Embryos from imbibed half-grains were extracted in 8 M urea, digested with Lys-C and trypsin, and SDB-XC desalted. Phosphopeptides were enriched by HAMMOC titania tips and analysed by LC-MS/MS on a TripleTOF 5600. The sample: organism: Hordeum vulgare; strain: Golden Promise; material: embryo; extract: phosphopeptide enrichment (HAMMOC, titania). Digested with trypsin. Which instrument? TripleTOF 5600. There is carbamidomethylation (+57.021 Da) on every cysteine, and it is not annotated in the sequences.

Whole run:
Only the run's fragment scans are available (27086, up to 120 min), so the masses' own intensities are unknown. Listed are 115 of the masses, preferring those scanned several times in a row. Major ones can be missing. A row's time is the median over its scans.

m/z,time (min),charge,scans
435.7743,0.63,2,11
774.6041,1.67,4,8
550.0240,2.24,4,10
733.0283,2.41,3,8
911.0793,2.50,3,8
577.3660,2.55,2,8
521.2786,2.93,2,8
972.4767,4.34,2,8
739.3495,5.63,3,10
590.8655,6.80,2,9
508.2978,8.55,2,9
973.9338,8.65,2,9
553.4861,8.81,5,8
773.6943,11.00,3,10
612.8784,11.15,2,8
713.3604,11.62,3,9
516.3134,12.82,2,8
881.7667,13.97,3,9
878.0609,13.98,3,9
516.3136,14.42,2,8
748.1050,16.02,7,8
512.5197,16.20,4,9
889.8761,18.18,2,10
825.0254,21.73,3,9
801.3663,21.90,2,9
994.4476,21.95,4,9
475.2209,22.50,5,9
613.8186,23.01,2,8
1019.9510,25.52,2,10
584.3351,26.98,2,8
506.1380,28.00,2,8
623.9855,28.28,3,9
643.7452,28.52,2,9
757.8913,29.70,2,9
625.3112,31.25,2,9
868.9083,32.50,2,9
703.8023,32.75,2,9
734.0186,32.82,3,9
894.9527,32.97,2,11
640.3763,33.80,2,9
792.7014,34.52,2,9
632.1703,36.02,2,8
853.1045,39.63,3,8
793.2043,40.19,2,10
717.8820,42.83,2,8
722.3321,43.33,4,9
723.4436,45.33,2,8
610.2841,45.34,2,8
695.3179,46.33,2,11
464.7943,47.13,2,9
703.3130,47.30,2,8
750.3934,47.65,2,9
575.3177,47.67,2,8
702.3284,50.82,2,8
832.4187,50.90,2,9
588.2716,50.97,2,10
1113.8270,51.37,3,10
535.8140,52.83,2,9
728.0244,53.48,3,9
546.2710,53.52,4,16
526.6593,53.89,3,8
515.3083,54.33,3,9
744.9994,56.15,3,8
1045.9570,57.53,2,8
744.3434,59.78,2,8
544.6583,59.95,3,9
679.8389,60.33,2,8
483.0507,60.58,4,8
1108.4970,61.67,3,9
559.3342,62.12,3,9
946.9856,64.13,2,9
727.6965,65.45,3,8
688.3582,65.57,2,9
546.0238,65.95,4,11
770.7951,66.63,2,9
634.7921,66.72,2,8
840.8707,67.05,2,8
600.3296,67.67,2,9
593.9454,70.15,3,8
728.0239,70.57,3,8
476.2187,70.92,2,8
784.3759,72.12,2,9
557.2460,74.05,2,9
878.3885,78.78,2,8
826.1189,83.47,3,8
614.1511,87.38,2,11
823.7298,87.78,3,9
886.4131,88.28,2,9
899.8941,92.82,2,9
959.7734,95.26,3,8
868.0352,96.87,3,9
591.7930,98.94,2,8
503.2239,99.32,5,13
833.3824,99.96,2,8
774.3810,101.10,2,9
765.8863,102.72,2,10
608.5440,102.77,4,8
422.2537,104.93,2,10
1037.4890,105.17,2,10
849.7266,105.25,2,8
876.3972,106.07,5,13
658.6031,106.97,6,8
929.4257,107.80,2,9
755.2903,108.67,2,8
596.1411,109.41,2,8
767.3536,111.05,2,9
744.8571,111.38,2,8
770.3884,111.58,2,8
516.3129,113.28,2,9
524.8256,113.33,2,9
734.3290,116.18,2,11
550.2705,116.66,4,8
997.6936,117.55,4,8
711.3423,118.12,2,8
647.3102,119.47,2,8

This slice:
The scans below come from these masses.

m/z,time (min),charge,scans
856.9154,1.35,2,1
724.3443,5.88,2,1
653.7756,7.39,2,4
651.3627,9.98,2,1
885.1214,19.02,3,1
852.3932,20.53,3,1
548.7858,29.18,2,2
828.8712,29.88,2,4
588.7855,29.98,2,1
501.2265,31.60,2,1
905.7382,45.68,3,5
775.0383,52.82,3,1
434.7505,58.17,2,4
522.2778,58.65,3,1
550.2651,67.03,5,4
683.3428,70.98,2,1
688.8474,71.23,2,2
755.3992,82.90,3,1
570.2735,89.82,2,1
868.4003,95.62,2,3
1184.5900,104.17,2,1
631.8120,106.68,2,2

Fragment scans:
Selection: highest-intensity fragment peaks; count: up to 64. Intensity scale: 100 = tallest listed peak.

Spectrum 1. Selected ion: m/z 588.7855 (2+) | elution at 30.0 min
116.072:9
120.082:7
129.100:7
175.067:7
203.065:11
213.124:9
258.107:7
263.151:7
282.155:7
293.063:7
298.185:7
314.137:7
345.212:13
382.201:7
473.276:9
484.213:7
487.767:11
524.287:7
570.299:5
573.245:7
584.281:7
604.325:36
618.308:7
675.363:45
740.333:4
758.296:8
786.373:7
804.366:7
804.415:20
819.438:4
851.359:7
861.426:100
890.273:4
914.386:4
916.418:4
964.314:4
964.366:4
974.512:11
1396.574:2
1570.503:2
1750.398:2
Labelled peaks:
mz,ion
473.28,y4
604.33,y5
675.36,y6
804.42,y7
861.43,y8
974.51,y9
487.77,y9^2
203.07,b2
573.25,b6
484.21,b5-18
258.11,int GEA
Possible sequences: {"SDLGEAMQGIR": 0.99}

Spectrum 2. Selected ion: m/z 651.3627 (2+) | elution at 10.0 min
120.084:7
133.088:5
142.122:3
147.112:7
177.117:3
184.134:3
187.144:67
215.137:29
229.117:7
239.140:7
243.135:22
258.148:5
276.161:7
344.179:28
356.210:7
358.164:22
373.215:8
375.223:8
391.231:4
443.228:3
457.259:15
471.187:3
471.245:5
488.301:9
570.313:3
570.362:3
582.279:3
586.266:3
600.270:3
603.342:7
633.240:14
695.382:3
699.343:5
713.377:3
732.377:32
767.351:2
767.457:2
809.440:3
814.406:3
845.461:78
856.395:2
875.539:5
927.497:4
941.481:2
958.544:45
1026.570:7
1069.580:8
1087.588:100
Labelled peaks:
mz,ion
147.11,y1
375.22,y3
488.30,y4
603.34,y5
732.38,y6
845.46,y7
958.54,y8
1087.59,y9
215.14,b2
344.18,b3
457.26,b4
814.41,b7
927.50,b8
1026.57,b9
258.15,y2-18
1069.58,y9-18
187.14,a2
229.12,int DL
243.14,int LE
471.25,int ILED
Possible sequences: {"TLEILEDLVEK": 0.99}

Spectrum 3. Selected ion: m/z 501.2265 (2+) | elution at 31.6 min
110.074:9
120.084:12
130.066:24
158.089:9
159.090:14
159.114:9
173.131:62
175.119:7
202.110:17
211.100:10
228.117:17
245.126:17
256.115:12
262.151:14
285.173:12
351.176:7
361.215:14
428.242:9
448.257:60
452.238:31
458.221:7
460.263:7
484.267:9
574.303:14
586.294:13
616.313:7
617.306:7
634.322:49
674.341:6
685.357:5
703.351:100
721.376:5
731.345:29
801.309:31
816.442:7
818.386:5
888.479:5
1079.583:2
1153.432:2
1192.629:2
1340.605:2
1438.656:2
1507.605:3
Labelled peaks:
mz,ion
175.12,y1
262.15,y2
361.22,y3
448.26,y4
634.32,y5
245.13,y2-17
616.31,y5-18
617.31,y5-17
703.35,y6-98
816.44,y7-98
173.13,a2
452.24,precursor-98^2
159.09,imm. W
Possible sequences: {"SLS(ph)WSVSR": 0.95}

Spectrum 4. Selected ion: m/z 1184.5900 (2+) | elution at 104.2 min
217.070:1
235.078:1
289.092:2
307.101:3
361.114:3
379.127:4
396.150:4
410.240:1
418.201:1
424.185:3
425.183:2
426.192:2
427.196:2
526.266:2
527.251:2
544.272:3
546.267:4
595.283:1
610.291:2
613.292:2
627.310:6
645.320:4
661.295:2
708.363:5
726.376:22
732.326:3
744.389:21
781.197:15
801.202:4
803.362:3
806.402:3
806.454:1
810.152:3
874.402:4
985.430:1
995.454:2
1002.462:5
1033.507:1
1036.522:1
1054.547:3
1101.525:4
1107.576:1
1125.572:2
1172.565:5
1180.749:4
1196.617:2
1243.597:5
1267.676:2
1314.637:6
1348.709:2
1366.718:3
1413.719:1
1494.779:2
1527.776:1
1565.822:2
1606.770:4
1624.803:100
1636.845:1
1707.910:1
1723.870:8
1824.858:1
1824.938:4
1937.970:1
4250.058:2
Labelled peaks:
mz,ion
418.20,y3
546.27,y4
661.30,y5
732.33,y6
803.36,y7
874.40,y8
1002.46,y9
1101.53,y10
1172.57,y11
1243.60,y12
1314.64,y13
1413.72,y14
1527.78,y16
1624.80,y17
1723.87,y18
1824.94,y19
1937.97,y20
544.27,b6
645.32,b7
744.39,b8
1054.55,b12
1125.57,b13
1196.62,b14
1267.68,b15
1366.72,b16
1494.78,b17
1565.82,b18
1636.85,b19
1707.91,b20
985.43,y9-17
613.29,y12-18^2
1606.77,y17-18
526.27,b6-18
527.25,b6-17
627.31,b7-18
726.38,b8-18
1036.52,b12-18
1107.58,b13-18
1348.71,b16-18
Possible sequences: {"ATGSNLTVPGGVAAAVQAAADQNER": 0.90}

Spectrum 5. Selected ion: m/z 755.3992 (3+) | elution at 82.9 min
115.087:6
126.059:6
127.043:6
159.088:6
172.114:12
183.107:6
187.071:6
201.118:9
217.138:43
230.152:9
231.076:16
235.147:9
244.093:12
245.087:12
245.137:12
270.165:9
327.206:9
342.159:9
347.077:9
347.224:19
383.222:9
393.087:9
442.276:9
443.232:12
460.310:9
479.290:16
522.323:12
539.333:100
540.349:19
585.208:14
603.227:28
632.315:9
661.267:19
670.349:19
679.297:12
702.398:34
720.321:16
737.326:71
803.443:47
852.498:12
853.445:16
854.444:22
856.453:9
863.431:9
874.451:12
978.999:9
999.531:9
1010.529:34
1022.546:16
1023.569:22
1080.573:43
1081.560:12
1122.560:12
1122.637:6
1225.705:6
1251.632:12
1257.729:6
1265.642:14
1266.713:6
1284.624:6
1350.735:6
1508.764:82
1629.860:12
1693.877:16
Labelled peaks:
mz,ion
442.28,y4
539.33,y5
270.17,y5^2
702.40,y6
803.44,y7
1251.63,y11
1693.88,y15
1010.53,y18^2
245.14,b2
443.23,b4
863.43,b15^2
856.45,y8-18
1629.86,y15-64
854.44,b15-18^2
217.14,a2
Possible sequences: {"MIPTKPM(ox)VVETFATYPPLGR": 0.90}

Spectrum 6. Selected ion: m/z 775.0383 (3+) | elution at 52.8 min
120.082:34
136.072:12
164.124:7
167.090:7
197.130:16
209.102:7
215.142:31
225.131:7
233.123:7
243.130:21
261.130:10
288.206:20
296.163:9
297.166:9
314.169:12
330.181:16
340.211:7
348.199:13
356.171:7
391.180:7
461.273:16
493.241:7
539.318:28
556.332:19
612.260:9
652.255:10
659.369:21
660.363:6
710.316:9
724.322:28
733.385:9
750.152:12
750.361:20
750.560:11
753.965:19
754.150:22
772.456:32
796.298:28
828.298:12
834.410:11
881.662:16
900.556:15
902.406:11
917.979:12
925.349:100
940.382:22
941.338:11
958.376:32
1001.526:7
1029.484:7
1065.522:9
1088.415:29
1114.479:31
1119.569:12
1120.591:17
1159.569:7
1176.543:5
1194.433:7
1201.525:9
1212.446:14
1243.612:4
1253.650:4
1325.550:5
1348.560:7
Labelled peaks:
mz,ion
288.21,y2
659.37,y5
772.46,y6
900.56,y7
556.33,y9^2
917.98,y15^2
1212.45,b10
902.41,b8-98
1114.48,b10-98
1194.43,b10-18
1325.55,b12-98
Possible sequences: {"GSYT(ph)PREEPDPNKLEIELR": 0.65, "GS(ph)YTPREEPDPNKLEIELR": 0.25}

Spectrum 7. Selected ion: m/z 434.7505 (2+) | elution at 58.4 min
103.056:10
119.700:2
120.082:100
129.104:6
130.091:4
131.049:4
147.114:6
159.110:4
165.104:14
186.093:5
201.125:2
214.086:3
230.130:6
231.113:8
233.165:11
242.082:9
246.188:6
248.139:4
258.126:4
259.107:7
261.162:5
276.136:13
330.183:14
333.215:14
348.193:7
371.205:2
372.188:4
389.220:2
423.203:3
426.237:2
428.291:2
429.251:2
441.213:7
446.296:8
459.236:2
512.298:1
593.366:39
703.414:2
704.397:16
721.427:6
Labelled peaks:
mz,ion
147.11,y1
333.22,y3
446.30,y4
593.37,y5
721.43,y6
276.14,b2
423.20,b3
129.10,y1-18
428.29,y4-18
703.41,y6-18
704.40,y6-17
258.13,b2-18
259.11,b2-17
248.14,a2
426.24,precursor-17^2
201.13,int LS
233.17,int FL-28
261.16,int FL
330.18,int FLS-18
348.19,int FLS
389.22,int QFL
120.08,imm. F
Possible sequences: {"FQFLSVK": 0.85}

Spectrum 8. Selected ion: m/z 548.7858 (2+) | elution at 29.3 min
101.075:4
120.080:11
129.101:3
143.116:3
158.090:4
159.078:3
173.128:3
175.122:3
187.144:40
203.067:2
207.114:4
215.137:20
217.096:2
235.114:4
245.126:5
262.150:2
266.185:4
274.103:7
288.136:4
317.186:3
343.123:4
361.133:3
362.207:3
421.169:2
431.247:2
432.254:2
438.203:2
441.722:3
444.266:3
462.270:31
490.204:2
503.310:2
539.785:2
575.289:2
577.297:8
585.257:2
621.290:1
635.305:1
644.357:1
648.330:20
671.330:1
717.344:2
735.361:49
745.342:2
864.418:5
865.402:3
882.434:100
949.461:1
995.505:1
Labelled peaks:
mz,ion
175.12,y1
262.15,y2
462.27,y4
577.30,y5
648.33,y6
735.36,y7
882.43,y8
441.72,y8^2
995.51,y9
215.14,b2
362.21,b3
635.31,b6
158.09,y1-17
245.13,y2-17
717.34,y7-18
864.42,y8-18
865.40,y8-17
187.14,a2
539.79,precursor-18^2
159.08,int SA
203.07,int DS
274.10,int SAD
361.13,int SADS
421.17,int FSAD
120.08,imm. F
Possible sequences: {"TLFSADSISR": 0.99}

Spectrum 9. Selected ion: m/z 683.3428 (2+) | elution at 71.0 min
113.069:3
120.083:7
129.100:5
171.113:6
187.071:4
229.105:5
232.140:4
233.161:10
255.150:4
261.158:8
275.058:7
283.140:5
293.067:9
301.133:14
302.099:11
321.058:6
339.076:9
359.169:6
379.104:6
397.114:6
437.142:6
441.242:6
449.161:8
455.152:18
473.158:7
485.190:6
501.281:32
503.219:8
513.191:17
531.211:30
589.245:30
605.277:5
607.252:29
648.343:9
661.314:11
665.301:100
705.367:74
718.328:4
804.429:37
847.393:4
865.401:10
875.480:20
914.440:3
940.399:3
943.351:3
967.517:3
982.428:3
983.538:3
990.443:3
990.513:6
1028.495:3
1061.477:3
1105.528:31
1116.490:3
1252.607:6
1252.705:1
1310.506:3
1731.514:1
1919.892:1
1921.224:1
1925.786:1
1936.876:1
Labelled peaks:
mz,ion
232.14,y2
501.28,y5
648.34,y6
705.37,y7
804.43,y8
875.48,y9
990.51,y10
1105.53,y11
1252.61,y12
261.16,b2
661.31,b6
718.33,b7
865.40,b8
847.39,b8-18
233.16,a2
302.10,int DDA
120.08,imm. F
Possible sequences: {"LFDDAVGFPTAGR": 0.99}

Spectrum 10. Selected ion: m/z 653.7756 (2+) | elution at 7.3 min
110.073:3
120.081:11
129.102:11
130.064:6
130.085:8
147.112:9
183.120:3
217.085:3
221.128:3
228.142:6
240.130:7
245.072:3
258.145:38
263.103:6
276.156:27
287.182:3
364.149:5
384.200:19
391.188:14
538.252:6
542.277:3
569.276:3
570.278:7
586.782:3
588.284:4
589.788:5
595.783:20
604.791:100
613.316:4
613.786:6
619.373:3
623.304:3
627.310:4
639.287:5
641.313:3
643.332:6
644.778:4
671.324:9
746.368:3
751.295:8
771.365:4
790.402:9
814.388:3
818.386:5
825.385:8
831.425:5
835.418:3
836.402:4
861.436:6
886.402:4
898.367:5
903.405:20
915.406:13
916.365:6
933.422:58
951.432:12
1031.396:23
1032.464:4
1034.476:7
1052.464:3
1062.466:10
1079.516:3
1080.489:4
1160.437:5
Labelled peaks:
mz,ion
147.11,y1
276.16,y2
391.19,y3
538.25,y4
639.29,y5
825.39,y6
228.14,b2
916.37,b7
1031.40,b8
1160.44,b9
129.10,y1-18
130.09,y1-17
258.15,y2-18
1052.46,y9-98
384.20,b4-98
570.28,b5-98
671.32,b6-98
751.30,b6-18
818.39,b7-98
898.37,b7-18
933.42,b8-98
1062.47,b9-98
287.18,a3
604.79,precursor-98^2
644.78,precursor-18^2
263.10,int FD
364.15,int TFD
120.08,imm. F
Possible sequences: {"RASS(ph)WTFDEK": 0.65, "RAS(ph)SWTFDEK": 0.35}

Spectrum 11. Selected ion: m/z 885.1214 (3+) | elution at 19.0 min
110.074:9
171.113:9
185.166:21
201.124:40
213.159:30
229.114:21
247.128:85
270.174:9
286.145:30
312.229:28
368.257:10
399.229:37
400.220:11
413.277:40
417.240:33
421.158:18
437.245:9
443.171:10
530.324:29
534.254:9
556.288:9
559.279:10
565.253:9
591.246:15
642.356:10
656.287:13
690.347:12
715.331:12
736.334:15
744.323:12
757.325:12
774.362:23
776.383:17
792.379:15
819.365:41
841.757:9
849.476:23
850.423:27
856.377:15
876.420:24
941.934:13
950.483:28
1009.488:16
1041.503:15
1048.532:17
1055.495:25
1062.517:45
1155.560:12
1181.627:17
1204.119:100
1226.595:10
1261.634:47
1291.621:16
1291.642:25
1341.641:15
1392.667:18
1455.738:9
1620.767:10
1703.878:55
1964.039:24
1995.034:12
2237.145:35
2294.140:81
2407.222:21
Labelled peaks:
mz,ion
247.13,y2
417.24,y4
530.32,y5
690.35,y6
950.48,y8
213.16,b2
312.23,b3
413.28,b4
1181.63,b11
1703.88,b16
1964.04,b18
1062.52,b19^2
2237.15,b20
2294.14,b21
2407.22,b22
1204.12,b22^2
1261.63,b23^2
229.11,y2-18
399.23,y4-18
185.17,a2
171.11,int LG
201.12,int VT
421.16,int PYC
443.17,int PGQC
656.29,int PGQCNV
Possible sequences: {"VLVTPGQCNVLTVHNAPYCLGLDI": 0.90}

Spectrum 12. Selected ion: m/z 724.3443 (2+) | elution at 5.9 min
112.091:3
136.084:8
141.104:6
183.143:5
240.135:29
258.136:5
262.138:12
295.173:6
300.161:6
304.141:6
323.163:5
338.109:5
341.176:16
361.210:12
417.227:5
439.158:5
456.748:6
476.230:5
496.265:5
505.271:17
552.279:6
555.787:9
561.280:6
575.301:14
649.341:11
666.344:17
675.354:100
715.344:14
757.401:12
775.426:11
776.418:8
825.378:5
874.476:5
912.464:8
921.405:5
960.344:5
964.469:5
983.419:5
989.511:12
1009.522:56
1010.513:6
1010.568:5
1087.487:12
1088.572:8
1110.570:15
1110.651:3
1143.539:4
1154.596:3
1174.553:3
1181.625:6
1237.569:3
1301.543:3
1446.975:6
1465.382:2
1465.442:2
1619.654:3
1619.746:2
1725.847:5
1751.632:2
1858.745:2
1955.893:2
Labelled peaks:
mz,ion
262.14,y2
361.21,y3
476.23,y4
575.30,y5
775.43,y7
912.46,y8
456.75,y8^2
1009.52,y9
505.27,y9^2
1110.57,y10
555.79,y10^2
1181.63,y11
338.11,b3
439.16,b4
1087.49,b10
757.40,y7-18
496.27,y9-18^2
240.14,b3-98
341.18,b4-98
874.48,b9-98
989.51,b10-98
1088.57,b11-98
675.35,precursor-98^2
715.34,precursor-18^2
Possible sequences: {"S(ph)VATPHSIVDVDK": 0.99}

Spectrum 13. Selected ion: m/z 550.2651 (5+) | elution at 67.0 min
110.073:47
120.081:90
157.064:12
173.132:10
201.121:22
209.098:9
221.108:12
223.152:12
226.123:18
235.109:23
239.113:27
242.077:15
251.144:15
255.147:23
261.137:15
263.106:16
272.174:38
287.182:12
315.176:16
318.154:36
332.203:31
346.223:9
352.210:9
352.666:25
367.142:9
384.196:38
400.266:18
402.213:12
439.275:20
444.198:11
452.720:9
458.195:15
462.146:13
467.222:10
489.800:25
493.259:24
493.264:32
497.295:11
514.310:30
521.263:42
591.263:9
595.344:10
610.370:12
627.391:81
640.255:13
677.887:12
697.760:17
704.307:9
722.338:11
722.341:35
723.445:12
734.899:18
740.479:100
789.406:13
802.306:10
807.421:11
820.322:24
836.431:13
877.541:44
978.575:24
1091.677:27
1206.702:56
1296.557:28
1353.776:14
Labelled peaks:
mz,ion
272.17,y2
400.27,y3
514.31,y4
627.39,y5
740.48,y6
877.54,y7
439.28,y7^2
978.58,y8
489.80,y8^2
1091.68,y9
1206.70,y10
1353.78,y11
734.90,y12^2
315.18,b3
367.14,b6^2
820.32,b7
640.26,b12^2
697.76,b13^2
255.15,y2-17
610.37,y5-17
723.45,y6-17
595.34,y10-17^2
384.20,b4-98
521.26,b5-98
261.14,b5-98^2
318.15,b6-98^2
722.34,b7-98
802.31,b7-18
458.20,b8-18^2
591.26,b12-98^2
1296.56,b13-98
287.18,a3
239.11,int TH
467.22,int DLTH
110.07,imm. H
120.08,imm. F
Possible sequences: {"RSAS(ph)HNSLSGSDDFDLTHLLNKPR": 0.80, "RS(ph)ASHNSLSGSDDFDLTHLLNKPR": 0.20}

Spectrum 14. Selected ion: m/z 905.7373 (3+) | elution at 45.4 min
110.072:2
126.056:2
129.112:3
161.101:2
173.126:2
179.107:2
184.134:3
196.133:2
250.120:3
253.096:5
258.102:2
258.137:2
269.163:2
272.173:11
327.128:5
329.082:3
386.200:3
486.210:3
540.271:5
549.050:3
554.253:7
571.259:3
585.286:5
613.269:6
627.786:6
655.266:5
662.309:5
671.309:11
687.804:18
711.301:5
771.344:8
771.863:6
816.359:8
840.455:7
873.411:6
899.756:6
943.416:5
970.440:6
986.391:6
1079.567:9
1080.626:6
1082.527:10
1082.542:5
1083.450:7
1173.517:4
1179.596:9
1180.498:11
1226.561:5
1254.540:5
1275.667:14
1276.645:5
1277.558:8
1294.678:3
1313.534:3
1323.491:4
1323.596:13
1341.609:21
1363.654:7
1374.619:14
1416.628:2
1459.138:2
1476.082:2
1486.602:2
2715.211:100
Labelled peaks:
mz,ion
272.17,y2
986.39,y8
1083.45,y9
1180.50,y10
1277.56,y11
1374.62,y12
687.80,y12^2
613.27,b5
771.34,b7
970.44,b9
554.25,b10^2
1254.54,b11
627.79,b11^2
1341.61,b12
671.31,b12^2
655.27,y5-18
1082.53,y10-98
1179.60,y11-98
1276.65,y12-98
1363.65,y13-98
1323.60,b12-18
662.31,b12-18^2
711.30,b13-17^2
1173.52,b22-98^2
2715.21,precursor
253.10,int DH
110.07,imm. H
Possible sequences: {"FNDHVSAQAHFSPPPPPSEFSS(ph)PR": 0.70, "FNDHVSAQAHFSPPPPPSEFS(ph)SPR": 0.10, "FNDHVSAQAHFSPPPPPS(ph)EFSSPR": 0.10}

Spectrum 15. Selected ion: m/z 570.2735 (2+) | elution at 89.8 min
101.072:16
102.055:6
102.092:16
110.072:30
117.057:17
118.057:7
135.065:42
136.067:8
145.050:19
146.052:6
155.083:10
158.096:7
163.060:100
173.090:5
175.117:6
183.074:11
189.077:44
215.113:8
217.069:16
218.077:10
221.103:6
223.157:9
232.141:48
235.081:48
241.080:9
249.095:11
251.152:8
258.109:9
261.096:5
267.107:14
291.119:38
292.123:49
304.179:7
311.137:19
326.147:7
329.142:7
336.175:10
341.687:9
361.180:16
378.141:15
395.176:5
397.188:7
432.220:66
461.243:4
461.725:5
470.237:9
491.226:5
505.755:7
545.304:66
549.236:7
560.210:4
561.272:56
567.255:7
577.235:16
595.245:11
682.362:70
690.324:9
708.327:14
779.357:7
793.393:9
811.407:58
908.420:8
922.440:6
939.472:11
Labelled peaks:
mz,ion
175.12,y1
232.14,y2
361.18,y3
432.22,y4
545.30,y5
682.36,y6
341.69,y6^2
811.41,y7
939.47,y8
470.24,y8^2
505.76,y9^2
329.14,b3
595.25,b5
708.33,b6
779.36,b7
908.42,b8
215.11,y2-17
793.39,y7-18
922.44,y8-17
461.73,y8-17^2
183.07,b2-18
311.14,b3-18
577.24,b5-18
690.32,b6-18
102.06,a1
173.09,a2
567.26,a5
561.27,precursor-18^2
223.16,int HL-28
251.15,int HL
258.11,int QE
267.11,int EH
101.07,imm. Q
110.07,imm. H
Possible sequences: {"EAQEHLAEGR": 0.99}

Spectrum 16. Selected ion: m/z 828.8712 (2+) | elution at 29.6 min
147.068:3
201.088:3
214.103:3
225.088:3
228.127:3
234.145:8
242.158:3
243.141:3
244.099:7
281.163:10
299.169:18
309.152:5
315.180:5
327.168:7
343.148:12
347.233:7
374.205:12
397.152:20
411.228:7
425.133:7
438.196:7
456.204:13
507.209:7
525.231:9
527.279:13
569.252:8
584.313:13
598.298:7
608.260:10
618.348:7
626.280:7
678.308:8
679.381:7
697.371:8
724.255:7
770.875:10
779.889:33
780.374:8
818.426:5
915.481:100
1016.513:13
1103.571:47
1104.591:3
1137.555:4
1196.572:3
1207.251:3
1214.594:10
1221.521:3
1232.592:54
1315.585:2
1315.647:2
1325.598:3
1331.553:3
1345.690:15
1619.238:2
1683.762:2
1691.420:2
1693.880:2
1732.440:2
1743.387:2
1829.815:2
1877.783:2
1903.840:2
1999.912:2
Labelled peaks:
mz,ion
234.15,y2
347.23,y3
618.35,y6
818.43,y8
915.48,y9
1016.51,y10
1103.57,y11
1232.59,y12
1345.69,y13
1214.59,y12-18
327.17,b4-98
456.20,b5-98
724.26,b7-18
779.89,precursor-98^2
201.09,int AE
Possible sequences: {"S(ph)SGIESTPAEAEALSK": 0.75, "SS(ph)GIESTPAEAEALSK": 0.20}

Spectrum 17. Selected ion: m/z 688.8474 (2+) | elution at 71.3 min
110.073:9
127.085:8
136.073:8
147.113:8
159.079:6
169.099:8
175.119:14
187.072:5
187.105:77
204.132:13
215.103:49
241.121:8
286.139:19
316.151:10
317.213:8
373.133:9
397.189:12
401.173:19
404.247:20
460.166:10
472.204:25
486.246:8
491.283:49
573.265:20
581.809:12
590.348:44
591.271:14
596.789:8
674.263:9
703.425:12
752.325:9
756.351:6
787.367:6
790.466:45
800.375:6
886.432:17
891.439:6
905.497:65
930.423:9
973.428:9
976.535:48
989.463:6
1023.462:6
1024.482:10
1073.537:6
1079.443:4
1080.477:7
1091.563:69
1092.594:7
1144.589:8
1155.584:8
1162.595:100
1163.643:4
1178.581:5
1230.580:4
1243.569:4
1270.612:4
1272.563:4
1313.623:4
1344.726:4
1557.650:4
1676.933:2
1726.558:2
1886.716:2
Labelled peaks:
mz,ion
147.11,y1
204.13,y2
317.21,y3
404.25,y4
491.28,y5
590.35,y6
703.43,y7
790.47,y8
905.50,y9
976.54,y10
1091.56,y11
1162.60,y12
581.81,y12^2
215.10,b2
286.14,b3
401.17,b4
472.20,b5
674.26,b7
886.43,b9
973.43,b10
1230.58,b13
1073.54,y11-18
1144.59,y12-18
187.11,a2
187.07,int AD
316.15,int DSL
373.13,int ADAD
Possible sequences: {"DVADADSLVSSLGK": 0.99}

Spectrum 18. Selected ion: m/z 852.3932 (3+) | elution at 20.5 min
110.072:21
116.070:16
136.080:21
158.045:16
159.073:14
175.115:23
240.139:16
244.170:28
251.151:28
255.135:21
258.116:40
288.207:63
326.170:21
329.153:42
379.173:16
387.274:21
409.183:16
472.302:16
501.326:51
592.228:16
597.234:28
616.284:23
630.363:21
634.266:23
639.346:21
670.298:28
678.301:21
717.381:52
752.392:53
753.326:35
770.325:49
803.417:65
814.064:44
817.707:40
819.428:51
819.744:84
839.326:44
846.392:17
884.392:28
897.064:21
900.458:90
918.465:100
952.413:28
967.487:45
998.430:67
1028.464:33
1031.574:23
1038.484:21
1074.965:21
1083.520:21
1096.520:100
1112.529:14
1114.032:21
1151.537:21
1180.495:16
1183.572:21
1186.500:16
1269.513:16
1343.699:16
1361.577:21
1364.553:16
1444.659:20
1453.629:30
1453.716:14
Labelled peaks:
mz,ion
288.21,y2
387.27,y3
501.33,y4
630.36,y5
717.38,y6
884.39,y7
998.43,y8
1114.03,y20^2
329.15,b4
967.49,b10
1096.52,b11
1183.57,b12
1444.66,b15
900.46,y8-98
678.30,y12-17^2
670.30,b14-18^2
159.07,a2
819.74,precursor-98^3
846.39,precursor-18^3
Possible sequences: {"DAAAAQKPDVESSSSINS(ph)SENVLR": 0.75, "DAAAAQKPDVESSSSINSS(ph)ENVLR": 0.10}

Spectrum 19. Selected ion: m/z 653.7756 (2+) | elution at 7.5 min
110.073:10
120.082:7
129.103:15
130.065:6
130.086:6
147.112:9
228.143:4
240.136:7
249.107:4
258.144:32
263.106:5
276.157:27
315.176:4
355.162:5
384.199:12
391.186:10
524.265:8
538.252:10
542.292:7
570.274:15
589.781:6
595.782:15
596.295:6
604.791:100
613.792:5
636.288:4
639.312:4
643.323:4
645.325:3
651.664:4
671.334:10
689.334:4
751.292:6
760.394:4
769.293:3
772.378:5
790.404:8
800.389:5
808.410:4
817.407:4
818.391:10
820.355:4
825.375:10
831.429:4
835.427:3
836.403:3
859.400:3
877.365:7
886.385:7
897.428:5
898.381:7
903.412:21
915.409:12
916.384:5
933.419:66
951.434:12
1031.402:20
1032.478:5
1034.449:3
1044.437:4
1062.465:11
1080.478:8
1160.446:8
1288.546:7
Labelled peaks:
mz,ion
147.11,y1
276.16,y2
391.19,y3
538.25,y4
825.38,y6
228.14,b2
315.18,b3
769.29,b6
916.38,b7
1031.40,b8
1160.45,b9
129.10,y1-18
130.09,y1-17
258.14,y2-18
384.20,b4-98
570.27,b5-98
671.33,b6-98
751.29,b6-18
818.39,b7-98
933.42,b8-98
1062.47,b9-98
604.79,precursor-98^2
120.08,imm. F
Possible sequences: {"RASS(ph)WTFDEK": 0.90, "RAS(ph)SWTFDEK": 0.05}

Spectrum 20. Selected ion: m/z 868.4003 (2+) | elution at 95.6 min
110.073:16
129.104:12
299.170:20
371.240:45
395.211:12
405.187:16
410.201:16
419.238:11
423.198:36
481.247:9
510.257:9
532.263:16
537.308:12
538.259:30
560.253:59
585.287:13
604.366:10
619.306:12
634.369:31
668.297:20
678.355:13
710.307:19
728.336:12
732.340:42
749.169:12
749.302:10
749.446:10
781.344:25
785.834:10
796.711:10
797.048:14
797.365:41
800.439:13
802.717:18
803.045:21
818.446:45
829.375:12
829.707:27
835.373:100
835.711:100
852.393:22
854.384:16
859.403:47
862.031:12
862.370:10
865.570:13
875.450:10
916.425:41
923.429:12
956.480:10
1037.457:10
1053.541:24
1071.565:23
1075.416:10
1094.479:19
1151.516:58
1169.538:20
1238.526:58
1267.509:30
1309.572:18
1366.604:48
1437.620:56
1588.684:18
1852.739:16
Labelled peaks:
mz,ion
538.26,y4
710.31,y6
781.34,y7
852.39,y8
923.43,y9
1037.46,y10
1094.48,y11
1151.52,y12
1238.53,y13
1309.57,y14
1366.60,y15
1437.62,y16
299.17,b3
835.37,y8-17
410.20,b5-17
481.25,b6-17
859.40,precursor-18^2
Possible sequences: {"QAVAGASGGNAAAGDSFER": 0.99}

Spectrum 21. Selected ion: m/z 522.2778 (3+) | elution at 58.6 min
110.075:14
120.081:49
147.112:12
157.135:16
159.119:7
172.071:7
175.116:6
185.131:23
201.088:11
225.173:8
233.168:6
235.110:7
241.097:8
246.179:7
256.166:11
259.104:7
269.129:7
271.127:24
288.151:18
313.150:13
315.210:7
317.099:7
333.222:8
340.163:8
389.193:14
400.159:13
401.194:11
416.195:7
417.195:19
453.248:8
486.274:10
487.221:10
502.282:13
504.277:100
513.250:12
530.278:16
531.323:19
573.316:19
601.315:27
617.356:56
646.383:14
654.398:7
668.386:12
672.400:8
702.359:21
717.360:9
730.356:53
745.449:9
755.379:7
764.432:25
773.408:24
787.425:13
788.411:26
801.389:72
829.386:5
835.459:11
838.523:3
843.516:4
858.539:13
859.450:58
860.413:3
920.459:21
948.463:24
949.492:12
Labelled peaks:
mz,ion
147.11,y1
246.18,y2
504.28,y5
617.36,y6
764.43,y7
835.46,y8
288.15,b2
417.20,b3
530.28,b4
601.32,b5
730.36,b6
801.39,b7
401.19,b7^2
948.46,b8
486.27,y5-18
271.13,b2-17
400.16,b3-17
513.25,b4-17
389.19,a3
502.28,a4
573.32,a5
702.36,a6
172.07,int GN
201.09,int AE
259.10,int GNS
120.08,imm. F
Possible sequences: {"MREIAEAFLGNSVK": 0.99}

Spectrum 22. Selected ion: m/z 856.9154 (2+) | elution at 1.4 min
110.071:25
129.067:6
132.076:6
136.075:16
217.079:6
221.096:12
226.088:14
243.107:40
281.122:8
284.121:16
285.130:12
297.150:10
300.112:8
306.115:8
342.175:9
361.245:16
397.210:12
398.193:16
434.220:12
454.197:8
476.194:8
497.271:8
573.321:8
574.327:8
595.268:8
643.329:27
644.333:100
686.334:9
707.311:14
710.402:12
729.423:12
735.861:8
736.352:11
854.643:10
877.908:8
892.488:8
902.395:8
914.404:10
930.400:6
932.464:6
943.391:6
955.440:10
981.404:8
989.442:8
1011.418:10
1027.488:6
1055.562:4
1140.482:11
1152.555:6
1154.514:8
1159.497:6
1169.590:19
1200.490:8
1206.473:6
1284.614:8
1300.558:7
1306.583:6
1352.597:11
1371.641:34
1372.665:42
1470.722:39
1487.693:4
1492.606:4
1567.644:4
Labelled peaks:
mz,ion
361.25,y3
573.32,y5
729.42,y6
892.49,y7
1055.56,y8
1169.59,y9
1284.61,y10
1371.64,y11
686.33,y11^2
1470.72,y12
735.86,y12^2
243.11,b2
342.18,b3
1352.60,b11
1152.56,y9-17
136.08,imm. Y
Possible sequences: {"NQVSDNYYRPDLTK": 0.99}

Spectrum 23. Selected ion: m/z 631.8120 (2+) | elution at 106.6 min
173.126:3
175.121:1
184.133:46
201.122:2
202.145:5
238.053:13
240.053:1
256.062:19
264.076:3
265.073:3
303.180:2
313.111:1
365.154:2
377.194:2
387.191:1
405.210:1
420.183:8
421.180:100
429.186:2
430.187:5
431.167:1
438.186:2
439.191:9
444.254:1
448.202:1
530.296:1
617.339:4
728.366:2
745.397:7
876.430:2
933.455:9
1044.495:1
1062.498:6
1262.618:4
Labelled peaks:
mz,ion
175.12,y1
303.18,y2
530.30,y4
617.34,y5
745.40,y6
876.43,y7
933.46,y8
1062.50,y9
201.12,b2
387.19,b4
728.37,y6-17
1044.50,y9-18
173.13,a2
1262.62,precursor
Possible sequences: {"SLEGMQSNIQR": 0.99}

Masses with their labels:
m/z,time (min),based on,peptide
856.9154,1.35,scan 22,NQVSDNYYRPDLTK
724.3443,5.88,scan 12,S(ph)VATPHSIVDVDK
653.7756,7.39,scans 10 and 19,RASS(ph)WTFDEK (site uncertain)
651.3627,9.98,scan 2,TLEILEDLVEK
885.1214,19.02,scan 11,VLVTPGQCNVLTVHNAPYCLGLDI
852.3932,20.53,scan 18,DAAAAQKPDVESSSSINS(ph)SENVLR (site uncertain)
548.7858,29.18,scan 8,TLFSADSISR
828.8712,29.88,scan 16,S(ph)SGIESTPAEAEALSK (site uncertain)
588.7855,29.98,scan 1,SDLGEAMQGIR
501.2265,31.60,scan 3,SLS(ph)WSVSR
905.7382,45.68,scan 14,FNDHVSAQAHFSPPPPPSEFSS(ph)PR (site uncertain)
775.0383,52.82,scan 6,GSYT(ph)PREEPDPNKLEIELR (site uncertain)
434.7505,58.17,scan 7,FQFLSVK
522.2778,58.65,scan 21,MREIAEAFLGNSVK
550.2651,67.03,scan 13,RSAS(ph)HNSLSGSDDFDLTHLLNKPR (site uncertain)
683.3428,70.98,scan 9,LFDDAVGFPTAGR
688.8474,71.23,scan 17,DVADADSLVSSLGK
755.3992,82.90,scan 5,MIPTKPM(ox)VVETFATYPPLGR
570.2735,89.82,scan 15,EAQEHLAEGR
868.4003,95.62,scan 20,QAVAGASGGNAAAGDSFER
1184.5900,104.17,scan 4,ATGSNLTVPGGVAAAVQAAADQNER
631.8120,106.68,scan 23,SLEGMQSNIQR